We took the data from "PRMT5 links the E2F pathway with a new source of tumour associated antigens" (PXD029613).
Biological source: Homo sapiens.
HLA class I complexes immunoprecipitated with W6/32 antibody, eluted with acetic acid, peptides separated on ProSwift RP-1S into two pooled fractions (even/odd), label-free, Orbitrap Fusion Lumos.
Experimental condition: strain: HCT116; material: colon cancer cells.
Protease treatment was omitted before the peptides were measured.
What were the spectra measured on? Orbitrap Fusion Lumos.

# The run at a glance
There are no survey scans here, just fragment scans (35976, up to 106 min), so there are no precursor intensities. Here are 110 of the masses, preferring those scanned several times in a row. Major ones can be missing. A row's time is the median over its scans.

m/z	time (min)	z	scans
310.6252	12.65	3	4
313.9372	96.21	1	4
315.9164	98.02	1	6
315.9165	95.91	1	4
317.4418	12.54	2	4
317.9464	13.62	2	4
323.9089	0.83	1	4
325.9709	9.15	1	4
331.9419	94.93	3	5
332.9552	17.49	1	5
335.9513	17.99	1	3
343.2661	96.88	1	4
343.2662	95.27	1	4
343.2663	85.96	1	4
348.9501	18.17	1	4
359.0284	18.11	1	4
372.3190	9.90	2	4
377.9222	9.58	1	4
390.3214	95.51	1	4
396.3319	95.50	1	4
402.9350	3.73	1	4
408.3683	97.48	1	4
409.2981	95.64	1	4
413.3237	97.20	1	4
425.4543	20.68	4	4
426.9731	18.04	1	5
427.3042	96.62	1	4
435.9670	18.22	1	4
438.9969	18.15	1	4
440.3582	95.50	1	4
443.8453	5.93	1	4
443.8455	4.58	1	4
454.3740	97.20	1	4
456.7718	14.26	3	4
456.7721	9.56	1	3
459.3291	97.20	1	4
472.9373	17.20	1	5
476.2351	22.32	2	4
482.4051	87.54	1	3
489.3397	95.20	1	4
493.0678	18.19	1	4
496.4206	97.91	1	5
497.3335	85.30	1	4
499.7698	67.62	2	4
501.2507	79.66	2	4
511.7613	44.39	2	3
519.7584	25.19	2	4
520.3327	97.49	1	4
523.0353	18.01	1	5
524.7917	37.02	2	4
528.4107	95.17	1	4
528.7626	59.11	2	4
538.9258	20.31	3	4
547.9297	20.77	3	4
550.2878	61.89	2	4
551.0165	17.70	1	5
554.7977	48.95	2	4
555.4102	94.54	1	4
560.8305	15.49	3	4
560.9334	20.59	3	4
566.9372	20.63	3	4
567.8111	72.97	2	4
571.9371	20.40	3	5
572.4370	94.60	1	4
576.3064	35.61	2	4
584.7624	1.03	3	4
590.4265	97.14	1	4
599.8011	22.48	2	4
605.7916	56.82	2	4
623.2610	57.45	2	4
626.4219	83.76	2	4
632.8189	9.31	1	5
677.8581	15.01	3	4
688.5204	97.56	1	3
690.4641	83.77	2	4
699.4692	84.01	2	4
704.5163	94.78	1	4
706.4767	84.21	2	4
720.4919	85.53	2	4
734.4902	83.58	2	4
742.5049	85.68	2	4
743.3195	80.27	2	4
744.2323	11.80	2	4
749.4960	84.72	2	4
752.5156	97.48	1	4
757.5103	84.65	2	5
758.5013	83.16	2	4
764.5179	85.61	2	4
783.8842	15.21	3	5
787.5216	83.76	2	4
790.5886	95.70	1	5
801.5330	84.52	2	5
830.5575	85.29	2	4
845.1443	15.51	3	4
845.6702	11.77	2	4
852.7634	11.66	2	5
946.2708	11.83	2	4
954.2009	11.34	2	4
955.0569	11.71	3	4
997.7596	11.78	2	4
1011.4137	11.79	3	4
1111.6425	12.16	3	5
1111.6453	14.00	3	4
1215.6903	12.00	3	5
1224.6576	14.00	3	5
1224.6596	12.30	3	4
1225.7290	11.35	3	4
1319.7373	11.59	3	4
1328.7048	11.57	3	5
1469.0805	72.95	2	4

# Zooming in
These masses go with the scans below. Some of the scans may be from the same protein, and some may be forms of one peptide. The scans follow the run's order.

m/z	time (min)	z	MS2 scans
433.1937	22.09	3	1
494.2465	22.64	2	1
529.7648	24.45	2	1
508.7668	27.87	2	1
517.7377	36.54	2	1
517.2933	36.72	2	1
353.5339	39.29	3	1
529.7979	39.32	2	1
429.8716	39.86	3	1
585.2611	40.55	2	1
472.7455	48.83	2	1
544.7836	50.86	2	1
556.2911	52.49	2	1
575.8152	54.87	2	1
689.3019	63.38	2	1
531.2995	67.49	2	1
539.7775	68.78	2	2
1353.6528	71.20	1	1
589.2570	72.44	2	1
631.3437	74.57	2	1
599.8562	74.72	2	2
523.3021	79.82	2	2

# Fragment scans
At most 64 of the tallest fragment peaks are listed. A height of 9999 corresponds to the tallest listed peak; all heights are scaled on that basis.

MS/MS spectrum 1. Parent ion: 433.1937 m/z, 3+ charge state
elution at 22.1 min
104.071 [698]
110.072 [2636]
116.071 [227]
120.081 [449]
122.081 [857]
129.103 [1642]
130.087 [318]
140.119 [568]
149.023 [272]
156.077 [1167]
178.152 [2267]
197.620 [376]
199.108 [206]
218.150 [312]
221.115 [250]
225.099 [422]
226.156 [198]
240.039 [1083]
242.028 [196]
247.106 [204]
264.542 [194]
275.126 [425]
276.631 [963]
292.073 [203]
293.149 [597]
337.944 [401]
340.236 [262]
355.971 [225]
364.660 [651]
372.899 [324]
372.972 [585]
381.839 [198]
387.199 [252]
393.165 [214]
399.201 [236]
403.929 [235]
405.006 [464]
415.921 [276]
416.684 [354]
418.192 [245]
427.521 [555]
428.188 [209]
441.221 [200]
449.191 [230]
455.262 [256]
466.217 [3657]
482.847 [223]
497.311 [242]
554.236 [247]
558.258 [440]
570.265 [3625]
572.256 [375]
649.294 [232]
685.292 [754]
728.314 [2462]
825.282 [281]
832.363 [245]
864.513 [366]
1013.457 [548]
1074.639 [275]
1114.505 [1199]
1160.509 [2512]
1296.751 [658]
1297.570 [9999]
Peaks accounted for:
y1+ +H	156.077
y3+ +RE	441.221
y3++	221.115
y4+ +E	570.265
y5+ +D	685.292
y6+ +F	832.363
y6++	416.684
y9+ +RGD	1160.509
b4+	466.217
b6+ +FD	728.314
b6++	364.660
b8+ +ER	1013.457
y4-H2O++	276.631
b4-NH3+	449.191
b4-NH3++	225.099
parent-NH3+++	427.521
parent+	1297.570
Imm-H	110.072
Imm-F	120.081
Assignment: HRGDFDEREH (0.99)
Source protein: SR-related and CTD-associated factor 8 (SCAF8, Q9UPN6)

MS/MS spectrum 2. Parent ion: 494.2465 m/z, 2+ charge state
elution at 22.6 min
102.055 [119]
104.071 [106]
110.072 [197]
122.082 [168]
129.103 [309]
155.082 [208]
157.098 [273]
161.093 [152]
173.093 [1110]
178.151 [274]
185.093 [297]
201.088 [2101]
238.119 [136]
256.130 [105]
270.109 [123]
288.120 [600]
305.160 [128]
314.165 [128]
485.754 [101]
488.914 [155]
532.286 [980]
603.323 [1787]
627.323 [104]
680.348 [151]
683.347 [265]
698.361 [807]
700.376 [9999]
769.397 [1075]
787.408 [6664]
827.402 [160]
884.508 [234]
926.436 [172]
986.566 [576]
Peaks accounted for:
y2+ +AA	161.093
y5+ +SRQ	532.286
y6+ +A	603.323
y7+ +P	700.376
y8+ +S	787.408
b2+ +AE	201.088
b3+ +S	288.120
b8+	827.402
y7-NH3+	683.347
y8-H2O+	769.397
b3-H2O+	270.109
a2+	173.093
internal-SP-CO	157.098
internal-SP	185.093
internal-SPA-H2O	238.119
internal-SPA	256.130
Imm-E	102.055
Assignment: AESPASRQAA (0.99)
Source protein: Transcriptional repressor p66-alpha (GATAD2A, Q86YP4)

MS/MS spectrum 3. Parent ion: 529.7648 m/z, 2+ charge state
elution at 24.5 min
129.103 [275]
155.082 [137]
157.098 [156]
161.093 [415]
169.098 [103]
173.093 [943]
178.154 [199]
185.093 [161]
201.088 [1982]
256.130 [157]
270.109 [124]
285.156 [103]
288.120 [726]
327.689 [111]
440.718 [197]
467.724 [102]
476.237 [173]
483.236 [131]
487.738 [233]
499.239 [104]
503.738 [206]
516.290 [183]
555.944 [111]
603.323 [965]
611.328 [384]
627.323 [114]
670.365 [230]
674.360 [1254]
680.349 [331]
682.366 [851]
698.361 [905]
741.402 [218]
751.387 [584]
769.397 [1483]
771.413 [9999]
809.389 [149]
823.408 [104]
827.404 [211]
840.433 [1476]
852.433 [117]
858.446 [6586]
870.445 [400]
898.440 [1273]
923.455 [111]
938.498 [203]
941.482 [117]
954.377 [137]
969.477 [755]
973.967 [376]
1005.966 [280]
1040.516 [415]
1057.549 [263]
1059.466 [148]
Against scan 2, the neutral mass is about 71.04 Da heavier. Recurring here: that scan's b2+, b3+, b8+ and y2+. Moved by the same mass: scan 2's y5+ to 603.323 (y6+ here), y6+ to 674.360 (y7+ here), y7+ to 771.413 (y8+ here), y8+ to 858.446 (y9+ here).
Peaks accounted for:
y2+ +AA	161.093
y5+ +RQA	516.290
y6+ +S	603.323
y7+ +A	674.360
y8+ +P	771.413
y9+ +S	858.446
b2+ +AE	201.088
b3+ +S	288.120
b8+	827.404
b9+ +A	898.440
b10+ +A	969.477
y9-H2O+	840.433
b3-H2O+	270.109
b8-H2O+	809.389
b9-H2O++	440.718
b10-H2O++	476.237
a2+	173.093
a9+	870.445
a10+	941.482
internal-SP-CO	157.098
internal-PA	169.098
internal-SP	185.093
internal-SPA	256.130
internal-PASRQA	611.328
Assignment: AESPASRQAAA (0.99)
Source protein: Transcriptional repressor p66-alpha (GATAD2A, Q86YP4)

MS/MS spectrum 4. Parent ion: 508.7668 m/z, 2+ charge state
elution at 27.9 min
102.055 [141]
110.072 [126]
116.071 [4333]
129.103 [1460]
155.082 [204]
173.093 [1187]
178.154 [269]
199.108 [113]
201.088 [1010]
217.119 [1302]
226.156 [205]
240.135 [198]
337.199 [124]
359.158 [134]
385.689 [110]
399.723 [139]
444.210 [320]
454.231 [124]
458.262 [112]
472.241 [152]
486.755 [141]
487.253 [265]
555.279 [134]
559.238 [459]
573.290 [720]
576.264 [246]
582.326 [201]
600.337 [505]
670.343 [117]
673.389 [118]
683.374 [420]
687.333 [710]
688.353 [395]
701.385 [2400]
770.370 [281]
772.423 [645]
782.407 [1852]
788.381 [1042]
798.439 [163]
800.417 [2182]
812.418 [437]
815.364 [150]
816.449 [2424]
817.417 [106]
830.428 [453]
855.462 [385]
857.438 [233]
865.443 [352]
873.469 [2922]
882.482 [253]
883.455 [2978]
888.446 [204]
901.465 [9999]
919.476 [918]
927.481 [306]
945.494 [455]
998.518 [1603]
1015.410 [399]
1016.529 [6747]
Peaks accounted for: no assignments
Assignment: none found

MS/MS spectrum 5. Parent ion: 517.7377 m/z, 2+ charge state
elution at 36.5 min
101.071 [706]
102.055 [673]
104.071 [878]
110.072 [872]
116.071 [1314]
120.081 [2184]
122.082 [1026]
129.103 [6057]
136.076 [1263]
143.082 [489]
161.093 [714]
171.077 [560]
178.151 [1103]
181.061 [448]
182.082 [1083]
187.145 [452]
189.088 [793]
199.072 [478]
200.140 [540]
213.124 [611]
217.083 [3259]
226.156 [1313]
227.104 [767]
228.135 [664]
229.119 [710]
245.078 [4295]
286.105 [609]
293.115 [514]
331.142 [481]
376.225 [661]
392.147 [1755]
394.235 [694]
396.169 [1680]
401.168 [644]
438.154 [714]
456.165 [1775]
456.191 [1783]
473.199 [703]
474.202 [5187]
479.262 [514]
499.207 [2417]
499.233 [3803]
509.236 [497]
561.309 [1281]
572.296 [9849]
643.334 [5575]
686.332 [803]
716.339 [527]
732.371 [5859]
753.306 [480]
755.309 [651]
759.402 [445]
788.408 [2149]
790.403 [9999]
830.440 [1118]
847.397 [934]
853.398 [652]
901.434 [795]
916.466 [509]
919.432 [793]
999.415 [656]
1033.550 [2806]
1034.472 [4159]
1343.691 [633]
Peaks accounted for:
y1+ +Y	182.082
y4+ +PRH	572.296
y5+ +A	643.334
y6+ +F	790.403
b2+ +DE	245.078
b3+ +F	392.147
b6+ +APR	716.339
b7+ +H	853.398
y7-H2O+	901.434
a2+	217.083
parent+	1034.472
Imm-E	102.055
Imm-H	110.072
Imm-F	120.081
Imm-Y	136.076
Assignment: DEFAPRHY (0.99)
Source protein: Chromosome transmission fidelity protein 18 homolog (CHTF18, Q8WVB6)

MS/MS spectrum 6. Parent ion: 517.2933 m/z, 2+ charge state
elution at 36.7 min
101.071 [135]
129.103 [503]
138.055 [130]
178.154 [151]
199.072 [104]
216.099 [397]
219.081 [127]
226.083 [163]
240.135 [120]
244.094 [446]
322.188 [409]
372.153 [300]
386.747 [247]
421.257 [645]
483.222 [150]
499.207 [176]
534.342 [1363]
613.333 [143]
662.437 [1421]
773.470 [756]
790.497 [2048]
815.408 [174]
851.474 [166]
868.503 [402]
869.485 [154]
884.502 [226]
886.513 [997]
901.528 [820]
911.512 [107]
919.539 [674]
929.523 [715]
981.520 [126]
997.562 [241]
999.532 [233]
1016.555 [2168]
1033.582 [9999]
Peaks accounted for:
y2+ +RF	322.188
y3+ +V	421.257
y4+ +I	534.342
y5+ +K	662.437
y6+ +Q	790.497
y7+ +E	919.539
b2+ +NE	244.094
b3+ +Q	372.153
b5+ +KI	613.333
b7+ +VR	868.503
y6-NH3+	773.470
y7-H2O+	901.528
b2-H2O+	226.083
b4-NH3+	483.222
b7-NH3+	851.474
a2+	216.099
parent+	1033.582
Imm-Q	101.071
Assignment: NEQKIVRF (0.99)
Source protein: Zinc finger protein 699 (ZNF699, Q32M78)

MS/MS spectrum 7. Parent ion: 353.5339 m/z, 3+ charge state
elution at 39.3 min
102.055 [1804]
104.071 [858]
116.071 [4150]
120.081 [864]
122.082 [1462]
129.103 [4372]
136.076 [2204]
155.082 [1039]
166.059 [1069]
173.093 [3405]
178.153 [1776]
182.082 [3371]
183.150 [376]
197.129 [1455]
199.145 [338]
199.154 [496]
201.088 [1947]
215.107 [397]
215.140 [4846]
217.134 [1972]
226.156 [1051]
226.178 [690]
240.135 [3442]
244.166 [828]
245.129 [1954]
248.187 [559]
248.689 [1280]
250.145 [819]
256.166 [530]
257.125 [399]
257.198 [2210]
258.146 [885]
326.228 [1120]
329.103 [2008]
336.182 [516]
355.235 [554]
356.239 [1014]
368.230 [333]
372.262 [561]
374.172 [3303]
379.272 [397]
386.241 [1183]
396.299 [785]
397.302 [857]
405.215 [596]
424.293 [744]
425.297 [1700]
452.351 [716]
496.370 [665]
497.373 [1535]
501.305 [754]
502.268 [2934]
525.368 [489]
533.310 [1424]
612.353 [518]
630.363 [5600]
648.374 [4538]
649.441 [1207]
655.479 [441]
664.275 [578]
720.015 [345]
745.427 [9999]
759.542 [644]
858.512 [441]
Peaks accounted for:
y1+ +P	116.071
y2+ +K	244.166
y3+ +K	372.262
y4+ +E	501.305
y5+ +F	648.374
y6+ +P	745.427
y7+ +I	858.512
b2+ +AE	201.088
y2-H2O+	226.156
y3-NH3+	355.235
y5-H2O+	630.363
a2+	173.093
internal-EKK-H2O	368.230
internal-PFE	374.172
internal-EKK	386.241
internal-FEK	405.215
internal-PFEK	502.268
internal-FEKK	533.310
Imm-E	102.055
Imm-F	120.081
Assignment: AEIPFEKKP (0.99)
Source protein: Cell division cycle 5-like protein (CDC5L, Q99459)

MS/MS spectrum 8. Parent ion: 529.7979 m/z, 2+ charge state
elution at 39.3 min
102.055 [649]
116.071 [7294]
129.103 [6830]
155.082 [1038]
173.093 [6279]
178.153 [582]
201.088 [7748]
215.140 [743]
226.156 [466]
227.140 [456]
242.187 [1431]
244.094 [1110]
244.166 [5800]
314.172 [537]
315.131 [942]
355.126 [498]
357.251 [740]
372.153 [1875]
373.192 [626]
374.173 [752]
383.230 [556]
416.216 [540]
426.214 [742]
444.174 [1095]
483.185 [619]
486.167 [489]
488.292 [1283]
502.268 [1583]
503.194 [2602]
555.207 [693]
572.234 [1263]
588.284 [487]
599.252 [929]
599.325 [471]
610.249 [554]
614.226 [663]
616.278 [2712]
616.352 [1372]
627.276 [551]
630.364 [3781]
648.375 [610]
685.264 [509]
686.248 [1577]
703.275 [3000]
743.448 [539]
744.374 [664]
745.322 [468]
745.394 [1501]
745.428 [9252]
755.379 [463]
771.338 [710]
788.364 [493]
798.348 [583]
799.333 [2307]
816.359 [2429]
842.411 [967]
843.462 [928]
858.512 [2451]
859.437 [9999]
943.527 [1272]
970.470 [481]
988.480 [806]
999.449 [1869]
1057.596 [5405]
The same neutral mass as scan 7, at another charge and at about the same time. Recurring here: scan 7's b2+, y1+, y2+, y5+, y6+ and y7+.
Peaks accounted for:
y1+ +P	116.071
y2+ +K	244.166
y5+ +FEK	648.375
y6+ +P	745.428
y7+ +I	858.512
b2+ +AE	201.088
b3+ +I	314.172
b8+	943.527
y2-H2O+	226.156
y2-NH3+	227.140
y5-H2O+	630.364
a2+	173.093
internal-PFE	374.173
internal-PFEK	502.268
Imm-E	102.055
Assignment: AEIPFEKKP (0.98)
Source protein: Cell division cycle 5-like protein (CDC5L, Q99459)
Apparently also in the isolation window: AENEQMLKP, 2+, precursor 530.26. Ions: b3+ 315.131, y3+ 357.251, b4+ 444.174, y4+ 488.292, b5+ 572.234, y5+ 616.352, b6+ 703.275, y6+ 745.394, b7+ 816.359, y7+ 859.437, y8+ 988.480

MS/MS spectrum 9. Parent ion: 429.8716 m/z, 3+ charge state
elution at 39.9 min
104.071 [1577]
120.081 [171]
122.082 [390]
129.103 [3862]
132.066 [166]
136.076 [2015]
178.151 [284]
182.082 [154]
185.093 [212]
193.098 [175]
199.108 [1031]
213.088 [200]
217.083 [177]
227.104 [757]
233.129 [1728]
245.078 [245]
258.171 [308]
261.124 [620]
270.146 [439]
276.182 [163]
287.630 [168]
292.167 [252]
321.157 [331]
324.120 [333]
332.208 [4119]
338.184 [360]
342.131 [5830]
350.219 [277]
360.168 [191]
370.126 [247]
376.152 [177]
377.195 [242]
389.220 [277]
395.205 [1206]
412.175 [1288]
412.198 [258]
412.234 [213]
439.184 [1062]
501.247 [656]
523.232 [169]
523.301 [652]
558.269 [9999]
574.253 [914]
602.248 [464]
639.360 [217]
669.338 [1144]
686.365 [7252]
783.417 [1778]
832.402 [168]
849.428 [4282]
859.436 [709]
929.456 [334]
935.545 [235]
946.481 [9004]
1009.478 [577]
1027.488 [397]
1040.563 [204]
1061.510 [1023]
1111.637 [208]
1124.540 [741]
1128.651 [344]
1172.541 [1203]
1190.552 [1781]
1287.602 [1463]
Peaks accounted for:
y1+ +Y	182.082
y2+ +R	338.184
y3+ +Y	501.247
y4+ +G	558.269
y5+ +K	686.365
y6+ +Y	849.428
y7+ +P	946.481
y8+ +D	1061.510
y9+ +E	1190.552
b2+ +PE	227.104
b3+ +D	342.131
b4+ +P	439.184
b5+ +Y	602.248
y2-NH3+	321.157
y5-NH3+	669.338
y6-NH3+	832.402
y7-NH3+	929.456
y9-H2O+	1172.541
b3-H2O+	324.120
a2+	199.108
a5+	574.253
parent+	1287.602
internal-DP-CO	185.093
internal-DP	213.088
internal-ED-CO	217.083
internal-PY-CO	233.129
internal-ED	245.078
internal-PY	261.124
internal-YK	292.167
internal-DPY	376.152
internal-GYR	377.195
internal-PYK	389.220
Imm-Y	136.076
Assignment: PEDPYKGYRY (0.99)
Source protein: Acetyl-CoA carboxylase 1 (ACACA, Q13085)

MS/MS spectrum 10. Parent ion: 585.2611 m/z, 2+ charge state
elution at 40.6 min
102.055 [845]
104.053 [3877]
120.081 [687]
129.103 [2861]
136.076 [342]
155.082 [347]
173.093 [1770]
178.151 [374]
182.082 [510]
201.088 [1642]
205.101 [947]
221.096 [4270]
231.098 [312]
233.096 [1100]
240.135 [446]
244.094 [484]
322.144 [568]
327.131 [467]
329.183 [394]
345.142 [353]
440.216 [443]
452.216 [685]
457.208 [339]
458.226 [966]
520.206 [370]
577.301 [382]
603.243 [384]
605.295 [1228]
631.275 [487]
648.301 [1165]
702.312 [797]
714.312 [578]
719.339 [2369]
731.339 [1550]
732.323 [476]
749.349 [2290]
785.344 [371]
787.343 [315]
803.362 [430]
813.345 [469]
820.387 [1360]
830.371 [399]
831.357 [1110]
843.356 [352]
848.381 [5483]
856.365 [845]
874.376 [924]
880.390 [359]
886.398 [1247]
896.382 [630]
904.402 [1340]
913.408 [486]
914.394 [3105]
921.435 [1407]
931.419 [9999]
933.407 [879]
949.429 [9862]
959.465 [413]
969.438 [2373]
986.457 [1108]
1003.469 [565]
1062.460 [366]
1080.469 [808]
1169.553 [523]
Peaks accounted for:
y2+ +MA	221.096
y3+ +T	322.144
y8+	969.438
b2+ +AE	201.088
b3+ +K	329.183
b4+ +E	458.226
b5+ +F	605.295
b6+ +N	719.339
b7+ +E	848.381
b8+ +T	949.429
b9+ +M	1080.469
b4-H2O+	440.216
b6-NH3+	702.312
b7-H2O+	830.371
b7-NH3+	831.357
b8-H2O+	931.419
b9-H2O+	1062.460
a2+	173.093
a5+	577.301
a7+	820.387
a8+	921.435
internal-TM-CO	205.101
internal-ET	231.098
internal-TM	233.096
internal-NE	244.094
internal-NET-H2O	327.131
internal-NET	345.142
internal-EFNE	520.206
Imm-E	102.055
Imm-M	104.053
Imm-F	120.081
Assignment: AEKEFNETMA (0.99)
Source protein: Lysine-specific demethylase 4A (KDM4A, O75164)

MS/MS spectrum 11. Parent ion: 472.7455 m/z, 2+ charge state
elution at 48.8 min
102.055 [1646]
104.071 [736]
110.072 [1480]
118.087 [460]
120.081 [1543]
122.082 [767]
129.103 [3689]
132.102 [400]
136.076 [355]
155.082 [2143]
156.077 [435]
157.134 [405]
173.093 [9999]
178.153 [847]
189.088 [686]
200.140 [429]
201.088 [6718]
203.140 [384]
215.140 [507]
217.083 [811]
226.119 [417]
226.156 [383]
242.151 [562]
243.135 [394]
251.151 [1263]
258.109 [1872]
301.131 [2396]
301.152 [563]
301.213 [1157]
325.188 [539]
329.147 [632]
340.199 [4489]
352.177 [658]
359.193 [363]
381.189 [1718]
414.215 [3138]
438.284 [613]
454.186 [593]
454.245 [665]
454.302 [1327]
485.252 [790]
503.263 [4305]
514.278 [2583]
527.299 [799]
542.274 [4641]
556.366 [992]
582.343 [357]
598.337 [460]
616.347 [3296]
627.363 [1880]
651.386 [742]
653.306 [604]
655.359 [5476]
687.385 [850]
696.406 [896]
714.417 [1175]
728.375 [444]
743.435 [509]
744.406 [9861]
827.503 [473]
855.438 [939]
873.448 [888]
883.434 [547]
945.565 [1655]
Peaks accounted for:
y2+ +LA	203.140
y3+ +H	340.199
y4+ +Y	503.263
y5+ +I	616.347
y6+ +A	687.385
y7+ +G	744.406
y8+ +E	873.448
b2+ +AE	201.088
b3+ +G	258.109
b4+ +A	329.147
b8+	855.438
y4-H2O+	485.252
a2+	173.093
a4+	301.152
internal-GAI	242.151
internal-HL	251.151
internal-YH	301.131
internal-IYH	414.215
internal-IYHL	527.299
Imm-E	102.055
Imm-H	110.072
Imm-Y	136.076
Assignment: AEGAIYHLA (0.99)
Source protein: Popeye domain-containing protein 3 (POPDC3, Q9HBV1)

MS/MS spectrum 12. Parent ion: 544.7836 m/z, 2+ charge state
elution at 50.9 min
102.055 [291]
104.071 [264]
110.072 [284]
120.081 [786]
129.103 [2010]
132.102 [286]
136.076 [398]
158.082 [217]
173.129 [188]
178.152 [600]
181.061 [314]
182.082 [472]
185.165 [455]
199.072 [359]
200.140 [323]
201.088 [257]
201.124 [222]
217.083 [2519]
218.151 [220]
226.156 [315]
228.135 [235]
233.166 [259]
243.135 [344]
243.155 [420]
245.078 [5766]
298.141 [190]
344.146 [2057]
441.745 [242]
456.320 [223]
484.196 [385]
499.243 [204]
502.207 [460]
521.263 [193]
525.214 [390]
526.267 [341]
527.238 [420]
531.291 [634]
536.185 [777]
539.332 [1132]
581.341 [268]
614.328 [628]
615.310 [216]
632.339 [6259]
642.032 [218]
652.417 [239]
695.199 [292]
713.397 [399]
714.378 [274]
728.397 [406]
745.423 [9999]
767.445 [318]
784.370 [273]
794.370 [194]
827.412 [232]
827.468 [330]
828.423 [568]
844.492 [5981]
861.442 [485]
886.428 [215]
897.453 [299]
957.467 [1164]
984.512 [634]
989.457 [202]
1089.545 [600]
Peaks accounted for:
y1+ +L	132.102
y4+ +RNE	531.291
y5+ +T	632.339
y6+ +I	745.423
y7+ +V	844.492
b2+ +DE	245.078
b3+ +V	344.146
b6+ +ITR	714.378
b7+ +N	828.423
b8+ +E	957.467
y2-H2O+	243.135
y5-H2O+	614.328
y5-NH3+	615.310
y6-NH3+	728.397
y7-NH3+	827.468
a2+	217.083
Imm-E	102.055
Assignment: DEVITRNEL (0.99)
Source protein: DDB1- and CUL4-associated factor 6 (DCAF6, Q58WW2)

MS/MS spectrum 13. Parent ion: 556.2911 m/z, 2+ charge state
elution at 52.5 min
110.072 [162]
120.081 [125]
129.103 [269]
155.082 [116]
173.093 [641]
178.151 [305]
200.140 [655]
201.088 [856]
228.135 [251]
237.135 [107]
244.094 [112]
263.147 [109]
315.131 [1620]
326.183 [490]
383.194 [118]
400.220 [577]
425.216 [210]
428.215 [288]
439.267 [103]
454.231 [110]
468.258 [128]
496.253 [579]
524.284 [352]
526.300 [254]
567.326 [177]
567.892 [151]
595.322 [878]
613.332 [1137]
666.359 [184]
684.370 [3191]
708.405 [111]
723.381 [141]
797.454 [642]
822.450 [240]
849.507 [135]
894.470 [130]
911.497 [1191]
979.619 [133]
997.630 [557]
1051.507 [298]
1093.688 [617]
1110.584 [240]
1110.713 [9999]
Peaks accounted for:
y3+ +HVA	326.183
y4+ +L	439.267
y5+ +S	526.300
y6+ +S	613.332
y7+ +A	684.370
y8+ +I	797.454
y9+ +N	911.497
b2+ +AE	201.088
b3+ +N	315.131
b4+ +I	428.215
y6-H2O+	595.322
y7-H2O+	666.359
y9-NH3+	894.470
a2+	173.093
a4+	400.220
internal-NI-CO	200.140
internal-NI	228.135
internal-HV	237.135
internal-EN	244.094
internal-SSLH	425.216
Imm-H	110.072
Assignment: AENIASSLHVA (0.99)
Source protein: Endogenous retrovirus group 3 member 1 Env polyprotein (ERV3-1, Q14264)

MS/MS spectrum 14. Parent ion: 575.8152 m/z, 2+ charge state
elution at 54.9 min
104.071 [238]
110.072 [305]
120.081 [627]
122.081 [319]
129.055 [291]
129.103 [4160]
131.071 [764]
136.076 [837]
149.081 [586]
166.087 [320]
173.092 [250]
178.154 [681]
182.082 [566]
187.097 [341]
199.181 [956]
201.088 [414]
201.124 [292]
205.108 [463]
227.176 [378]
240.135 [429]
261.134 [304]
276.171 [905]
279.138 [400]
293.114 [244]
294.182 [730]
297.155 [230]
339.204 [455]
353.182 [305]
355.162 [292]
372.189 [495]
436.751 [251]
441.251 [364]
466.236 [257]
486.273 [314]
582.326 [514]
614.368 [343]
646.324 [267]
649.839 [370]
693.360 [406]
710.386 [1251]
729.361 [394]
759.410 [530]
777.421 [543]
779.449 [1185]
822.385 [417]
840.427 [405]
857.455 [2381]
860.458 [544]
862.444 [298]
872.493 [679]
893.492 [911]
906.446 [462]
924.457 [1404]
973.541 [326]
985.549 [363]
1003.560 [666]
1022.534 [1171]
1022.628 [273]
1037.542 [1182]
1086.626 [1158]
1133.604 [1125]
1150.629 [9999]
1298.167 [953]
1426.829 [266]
Peaks accounted for:
y1+ +F	166.087
y2+ +K	294.182
y3+ +F	441.251
y6+ +PLQ	779.449
y7+ +N	893.492
y8+ +E	1022.534
b3+ +KEN	372.189
b5+ +PL	582.326
b6+ +Q	710.386
b7+ +F	857.455
b8+ +K	985.549
y2-H2O+	276.171
b2-H2O+	240.135
b3-NH3+	355.162
b6-NH3+	693.360
b7-NH3+	840.427
parent+	1150.629
internal-PLQ	339.204
internal-PLQF	486.273
internal-PLQFK	614.368
Imm-F	120.081
Assignment: KENPLQFKF (0.99)
Source protein: Ezrin (EZR, P15311) (or a close relative)

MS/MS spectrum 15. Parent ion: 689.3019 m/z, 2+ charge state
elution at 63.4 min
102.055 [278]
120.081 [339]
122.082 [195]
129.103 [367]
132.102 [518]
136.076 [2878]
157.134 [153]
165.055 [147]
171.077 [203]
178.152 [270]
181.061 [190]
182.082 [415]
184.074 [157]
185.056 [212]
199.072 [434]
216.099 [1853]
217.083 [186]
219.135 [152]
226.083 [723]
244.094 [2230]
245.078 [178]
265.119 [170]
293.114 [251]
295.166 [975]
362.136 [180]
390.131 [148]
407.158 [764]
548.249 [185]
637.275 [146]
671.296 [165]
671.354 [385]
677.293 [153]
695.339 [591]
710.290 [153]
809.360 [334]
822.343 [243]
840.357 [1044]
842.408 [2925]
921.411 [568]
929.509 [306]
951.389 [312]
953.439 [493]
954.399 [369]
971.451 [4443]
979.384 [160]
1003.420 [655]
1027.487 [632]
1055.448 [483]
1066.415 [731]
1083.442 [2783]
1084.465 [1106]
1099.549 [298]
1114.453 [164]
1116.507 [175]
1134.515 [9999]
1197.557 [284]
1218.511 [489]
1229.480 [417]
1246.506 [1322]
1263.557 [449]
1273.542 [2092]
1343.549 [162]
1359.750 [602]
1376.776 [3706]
Peaks accounted for:
y1+ +L	132.102
y2+ +Y	295.166
y5+ +RDE	695.339
y6+ +F	842.408
y7+ +E	971.451
y8+ +Y	1134.515
y9+ +E	1263.557
b2+ +NE	244.094
b3+ +Y	407.158
b7+	954.399
b8+ +E	1083.442
b9+ +Y	1246.506
y7-H2O+	953.439
y8-H2O+	1116.507
b2-H2O+	226.083
b3-NH3+	390.131
b6-NH3+	822.343
b8-NH3+	1066.415
b9-NH3+	1229.480
a2+	216.099
a8+	1055.448
a9+	1218.511
internal-DE-CO	217.083
internal-DE	245.078
internal-EY-CO	265.119
internal-EY	293.114
internal-EFRD	548.249
Imm-E	102.055
Imm-F	120.081
Imm-Y	136.076
Assignment: NEYEFRDEYL (0.99)
Source protein: Lysosomal cholesterol signaling protein (GPR155, Q7Z3F1)

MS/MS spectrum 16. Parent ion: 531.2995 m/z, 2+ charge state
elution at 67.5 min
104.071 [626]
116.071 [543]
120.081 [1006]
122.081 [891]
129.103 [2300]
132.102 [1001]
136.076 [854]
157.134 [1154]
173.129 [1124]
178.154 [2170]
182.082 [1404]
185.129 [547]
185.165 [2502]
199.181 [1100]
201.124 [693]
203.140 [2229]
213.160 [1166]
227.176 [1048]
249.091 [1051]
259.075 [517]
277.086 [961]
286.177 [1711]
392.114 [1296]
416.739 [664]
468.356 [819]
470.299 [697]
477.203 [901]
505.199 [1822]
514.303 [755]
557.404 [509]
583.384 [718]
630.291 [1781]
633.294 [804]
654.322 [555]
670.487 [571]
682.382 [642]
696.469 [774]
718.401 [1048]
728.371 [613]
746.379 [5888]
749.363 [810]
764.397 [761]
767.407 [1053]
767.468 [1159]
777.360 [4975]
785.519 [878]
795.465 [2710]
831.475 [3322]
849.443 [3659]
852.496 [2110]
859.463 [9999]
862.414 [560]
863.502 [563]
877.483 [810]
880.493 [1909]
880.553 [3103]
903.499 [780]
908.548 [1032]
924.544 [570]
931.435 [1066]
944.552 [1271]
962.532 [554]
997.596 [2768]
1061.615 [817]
Peaks accounted for:
y2+ +IA	203.140
y5+ +KIL	557.404
y6+ +I	670.487
y7+ +D	785.519
b2+ +M[Oxidation]E	277.086
b3+ +D	392.114
b4+ +I	505.199
b5+ +K	633.294
b6+ +I	746.379
b7+ +L	859.463
y2-H2O+	185.129
b2-H2O+	259.075
b6-CH4SO+	682.382
b6-H2O+	728.371
b7-CH4SO+	795.465
b8-CH4SO+	908.548
a2+	249.091
a4+	477.203
internal-IKIL	468.356
internal-DIKI	470.299
Assignment: M[Oxidation]EDIKILIA (0.99)
Source protein: Hypoxia-inducible factor 1-alpha (HIF1A, Q16665)

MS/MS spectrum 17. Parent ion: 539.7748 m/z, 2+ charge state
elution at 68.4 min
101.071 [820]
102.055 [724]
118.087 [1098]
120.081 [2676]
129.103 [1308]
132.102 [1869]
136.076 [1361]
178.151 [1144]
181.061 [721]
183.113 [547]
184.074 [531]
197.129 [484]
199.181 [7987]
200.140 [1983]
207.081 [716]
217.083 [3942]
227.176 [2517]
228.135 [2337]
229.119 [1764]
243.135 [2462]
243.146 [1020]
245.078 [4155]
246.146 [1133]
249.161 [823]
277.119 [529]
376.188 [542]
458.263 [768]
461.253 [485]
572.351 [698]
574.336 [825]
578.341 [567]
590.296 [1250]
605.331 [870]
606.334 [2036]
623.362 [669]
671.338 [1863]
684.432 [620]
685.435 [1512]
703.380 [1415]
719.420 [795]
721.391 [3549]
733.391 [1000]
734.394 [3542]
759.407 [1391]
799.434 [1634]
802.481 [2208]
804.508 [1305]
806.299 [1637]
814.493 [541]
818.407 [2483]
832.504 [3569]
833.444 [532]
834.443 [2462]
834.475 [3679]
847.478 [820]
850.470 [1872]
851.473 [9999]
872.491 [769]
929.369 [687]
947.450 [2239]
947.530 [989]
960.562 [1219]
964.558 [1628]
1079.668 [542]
Peaks accounted for:
y1+ +L	132.102
y6+	721.391
y7+ +I	834.475
b2+ +DE	245.078
b6+	671.338
b7+ +F	818.407
b8+ +E	947.450
y2-H2O+	243.135
y6-H2O+	703.380
a2+	217.083
internal-NKAF	461.253
Imm-E	102.055
Imm-F	120.081
Assignment: DEINKAFEL (0.99)
Source protein: Alcohol dehydrogenase class-3 (ADH5, P11766)

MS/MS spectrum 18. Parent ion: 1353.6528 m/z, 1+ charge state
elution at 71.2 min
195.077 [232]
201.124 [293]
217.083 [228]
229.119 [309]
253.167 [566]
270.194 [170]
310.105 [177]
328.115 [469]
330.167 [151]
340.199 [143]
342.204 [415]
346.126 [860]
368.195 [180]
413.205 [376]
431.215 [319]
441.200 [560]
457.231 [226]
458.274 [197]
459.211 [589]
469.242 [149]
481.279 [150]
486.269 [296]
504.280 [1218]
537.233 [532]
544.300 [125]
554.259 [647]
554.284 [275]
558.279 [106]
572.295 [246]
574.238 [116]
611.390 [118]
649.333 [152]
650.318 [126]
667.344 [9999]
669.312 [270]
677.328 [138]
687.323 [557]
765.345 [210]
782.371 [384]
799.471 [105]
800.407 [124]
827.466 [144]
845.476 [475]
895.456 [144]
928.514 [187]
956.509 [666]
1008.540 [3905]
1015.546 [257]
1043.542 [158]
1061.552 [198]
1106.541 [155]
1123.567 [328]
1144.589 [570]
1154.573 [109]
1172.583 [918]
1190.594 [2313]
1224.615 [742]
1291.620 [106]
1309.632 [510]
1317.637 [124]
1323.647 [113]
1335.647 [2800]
Peaks accounted for:
y4+	554.259
y5+ +I	667.344
y6+ +D	782.371
y7+ +L	895.456
y8+ +L	1008.540
y9+ +D	1123.567
y10+ +T	1224.615
b3+ +ETD	346.126
b4+ +L	459.211
b5+ +L	572.295
b6+ +D	687.323
b7+ +I	800.407
b8+ +R	956.509
b9+ +S	1043.542
b10+ +E	1172.583
y5-H2O+	649.333
y5-NH3+	650.318
y6-NH3+	765.345
y9-NH3+	1106.541
b5-H2O+	554.284
b6-H2O+	669.312
b10-H2O+	1154.573
a4+	431.215
a5+	544.300
a8+	928.514
a9+	1015.546
a10+	1144.589
parent-H2O+	1335.647
internal-DL-CO	201.124
internal-TD	217.083
internal-DL	229.119
internal-IR	270.194
internal-TDL	330.167
internal-DLL	342.204
internal-DLLD	457.231
internal-IRSE	486.269
Assignment: ETDLLDIRSEY (0.99)
Source protein: Annexin A11 (ANXA11, P50995)

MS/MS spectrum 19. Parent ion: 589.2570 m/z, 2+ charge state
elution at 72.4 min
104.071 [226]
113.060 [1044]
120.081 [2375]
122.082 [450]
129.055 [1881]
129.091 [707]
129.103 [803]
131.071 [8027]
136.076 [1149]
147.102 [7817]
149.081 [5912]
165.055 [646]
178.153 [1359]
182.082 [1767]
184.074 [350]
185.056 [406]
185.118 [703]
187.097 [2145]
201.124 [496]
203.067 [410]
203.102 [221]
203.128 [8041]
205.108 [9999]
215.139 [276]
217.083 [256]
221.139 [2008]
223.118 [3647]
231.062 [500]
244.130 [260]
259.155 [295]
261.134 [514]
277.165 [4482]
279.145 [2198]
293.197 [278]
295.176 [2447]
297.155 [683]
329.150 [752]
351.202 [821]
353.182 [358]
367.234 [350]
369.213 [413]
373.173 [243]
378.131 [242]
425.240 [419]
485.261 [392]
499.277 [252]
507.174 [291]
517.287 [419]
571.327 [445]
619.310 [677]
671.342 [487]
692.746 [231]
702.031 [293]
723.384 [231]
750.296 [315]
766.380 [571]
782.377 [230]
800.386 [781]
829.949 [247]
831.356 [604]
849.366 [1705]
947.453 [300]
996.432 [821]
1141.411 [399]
Peaks accounted for:
y1+ +Y	182.082
y2+ +F	329.150
y5+ +DKV	671.342
y6+ +E	800.386
y7+ +F	947.453
b2+ +DD	231.062
b3+ +F	378.131
b4+ +E	507.174
b6+ +DK	750.296
b7+ +V	849.366
b8+ +F	996.432
y6-H2O+	782.377
b7-H2O+	831.356
a2+	203.067
Imm-F	120.081
Imm-Y	136.076
Assignment: DDFEDKVFY (0.90)
Source protein: Interferon-induced protein with tetratricopeptide repeats 2 (IFIT2, P09913)

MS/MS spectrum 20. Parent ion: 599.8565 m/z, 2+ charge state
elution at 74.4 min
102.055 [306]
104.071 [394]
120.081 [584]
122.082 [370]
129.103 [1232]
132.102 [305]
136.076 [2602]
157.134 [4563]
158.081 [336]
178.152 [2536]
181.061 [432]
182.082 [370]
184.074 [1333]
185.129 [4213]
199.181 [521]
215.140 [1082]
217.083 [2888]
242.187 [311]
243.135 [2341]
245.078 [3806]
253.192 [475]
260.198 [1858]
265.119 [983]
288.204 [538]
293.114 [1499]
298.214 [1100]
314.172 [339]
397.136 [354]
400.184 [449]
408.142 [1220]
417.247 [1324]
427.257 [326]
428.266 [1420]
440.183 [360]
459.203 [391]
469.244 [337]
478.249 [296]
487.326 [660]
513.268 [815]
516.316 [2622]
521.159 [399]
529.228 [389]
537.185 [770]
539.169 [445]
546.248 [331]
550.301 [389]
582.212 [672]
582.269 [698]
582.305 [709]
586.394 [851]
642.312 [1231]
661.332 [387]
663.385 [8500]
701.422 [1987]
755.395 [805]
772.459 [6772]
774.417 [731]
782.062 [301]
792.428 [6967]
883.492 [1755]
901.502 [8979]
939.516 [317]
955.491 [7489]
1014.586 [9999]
Peaks accounted for:
y1+ +L	132.102
y2+ +K	260.198
y4+ +NI	487.326
y5+ +V	586.394
y6+ +D	701.422
y7+ +A	772.459
y8+ +E	901.502
y9+ +L	1014.586
b2+ +AL	185.129
b3+ +L	298.214
b4+ +E	427.257
b9+	939.516
y2-H2O+	242.187
y8-H2O+	883.492
a2+	157.134
internal-LEA	314.172
internal-ADVN	400.184
Imm-E	102.055
Assignment: ALLEADVNIKL (0.99)
Source protein: Signal recognition particle subunit SRP54 (SRP54, P61011)

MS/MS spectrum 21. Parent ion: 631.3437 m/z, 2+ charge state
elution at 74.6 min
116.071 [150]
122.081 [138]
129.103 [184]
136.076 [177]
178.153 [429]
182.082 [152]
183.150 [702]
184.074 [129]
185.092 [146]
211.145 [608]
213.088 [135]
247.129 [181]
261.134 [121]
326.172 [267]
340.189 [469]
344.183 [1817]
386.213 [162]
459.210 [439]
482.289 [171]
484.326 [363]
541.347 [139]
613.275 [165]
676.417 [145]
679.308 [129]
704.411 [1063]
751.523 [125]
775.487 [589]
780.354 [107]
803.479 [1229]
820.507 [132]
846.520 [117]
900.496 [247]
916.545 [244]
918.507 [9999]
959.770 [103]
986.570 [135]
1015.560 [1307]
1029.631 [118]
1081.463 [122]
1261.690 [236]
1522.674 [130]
Peaks accounted for:
y2+ +LD	247.129
y3+ +P	344.183
y4+ +D	459.210
b4+	484.326
b5+ +G	541.347
b6+ +Y	704.411
b7+ +V	803.479
b8+ +D	918.507
b9+ +P	1015.560
y3-H2O+	326.172
b8-H2O+	900.496
a6+	676.417
a7+	775.487
parent+	1261.690
internal-PL-CO	183.150
internal-DP-CO	185.092
internal-PL	211.145
internal-DP	213.088
Imm-Y	136.076
Assignment: TRLLGYVDPLD (0.98)
Source protein: Phosphatidylethanolamine N-methyltransferase (PEMT, Q9UBM1)

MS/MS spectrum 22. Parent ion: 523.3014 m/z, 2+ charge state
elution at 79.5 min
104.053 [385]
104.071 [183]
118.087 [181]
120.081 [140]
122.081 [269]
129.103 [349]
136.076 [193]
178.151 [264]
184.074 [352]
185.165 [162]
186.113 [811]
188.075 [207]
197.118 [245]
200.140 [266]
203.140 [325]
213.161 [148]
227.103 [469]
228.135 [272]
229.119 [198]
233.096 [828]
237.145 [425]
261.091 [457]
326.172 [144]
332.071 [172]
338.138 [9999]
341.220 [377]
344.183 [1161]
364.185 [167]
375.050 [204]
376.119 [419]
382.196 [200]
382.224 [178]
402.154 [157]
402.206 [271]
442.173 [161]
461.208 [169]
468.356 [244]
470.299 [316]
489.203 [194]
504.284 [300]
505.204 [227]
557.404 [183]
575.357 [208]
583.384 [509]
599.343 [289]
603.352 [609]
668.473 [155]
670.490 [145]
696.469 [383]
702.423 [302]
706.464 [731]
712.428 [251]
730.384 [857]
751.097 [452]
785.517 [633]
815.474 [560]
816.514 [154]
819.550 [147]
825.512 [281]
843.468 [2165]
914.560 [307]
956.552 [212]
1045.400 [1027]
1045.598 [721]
Against scan 16, this peptide measures about 16.00 Da lighter. Recurring here: that scan's y2+, y5+, y6+ and y7+. Shifted by that mass: that scan's b2+ to 261.091, b3+ to 376.119, b4+ to 489.203, b6+ to 730.384, b7+ to 843.468.
Peaks accounted for:
y2+ +IA	203.140
y5+ +KIL	557.404
y6+ +I	670.490
y7+ +D	785.517
y8+ +E	914.560
b2+ +ME	261.091
b3+ +D	376.119
b4+ +I	489.203
b6+ +KI	730.384
b7+ +L	843.468
b8+ +I	956.552
a2+	233.096
a4+	461.208
a7+	815.474
parent+	1045.598
internal-IKIL	468.356
internal-DIKI	470.299
Imm-M	104.053
Assignment: MEDIKILIA (0.99)
Source protein: Hypoxia-inducible factor 1-alpha (HIF1A, Q16665)

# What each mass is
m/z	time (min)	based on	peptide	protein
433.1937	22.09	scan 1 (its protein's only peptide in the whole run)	HRGDFDEREH	SCAF8 (rests on one peptide)
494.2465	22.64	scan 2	AESPASRQAA	GATAD2A
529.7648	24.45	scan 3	AESPASRQAAA	GATAD2A
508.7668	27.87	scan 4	unlabelled	-
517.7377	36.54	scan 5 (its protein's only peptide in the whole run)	DEFAPRHY	CHTF18 (rests on one peptide)
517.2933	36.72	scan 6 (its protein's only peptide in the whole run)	NEQKIVRF	ZNF699 (rests on one peptide)
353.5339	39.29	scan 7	AEIPFEKKP	CDC5L
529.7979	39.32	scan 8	AEIPFEKKP	CDC5L
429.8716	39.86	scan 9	PEDPYKGYRY	ACACA
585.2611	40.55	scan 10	AEKEFNETMA	KDM4A
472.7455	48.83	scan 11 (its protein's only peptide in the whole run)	AEGAIYHLA	POPDC3 (rests on one peptide)
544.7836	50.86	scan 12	DEVITRNEL	DCAF6
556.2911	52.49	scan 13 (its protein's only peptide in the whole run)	AENIASSLHVA	ERV3-1 (rests on one peptide)
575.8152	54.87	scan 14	KENPLQFKF	EZR (or a close relative)
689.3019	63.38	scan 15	NEYEFRDEYL	GPR155
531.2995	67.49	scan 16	M[Oxidation]EDIKILIA	HIF1A
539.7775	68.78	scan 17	DEINKAFEL	ADH5
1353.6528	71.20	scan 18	ETDLLDIRSEY	ANXA11
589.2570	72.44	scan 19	DDFEDKVFY	IFIT2
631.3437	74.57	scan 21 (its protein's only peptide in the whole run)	TRLLGYVDPLD	PEMT (rests on one peptide)
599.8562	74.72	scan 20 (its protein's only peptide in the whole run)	ALLEADVNIKL	SRP54 (rests on one peptide)
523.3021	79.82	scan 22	MEDIKILIA	HIF1A

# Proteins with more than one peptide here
- Scans 2 and 3: 2 peptides of Transcriptional repressor p66-alpha (GATAD2A, Q86YP4). These scans cover residues 338-348 of its 633 residues.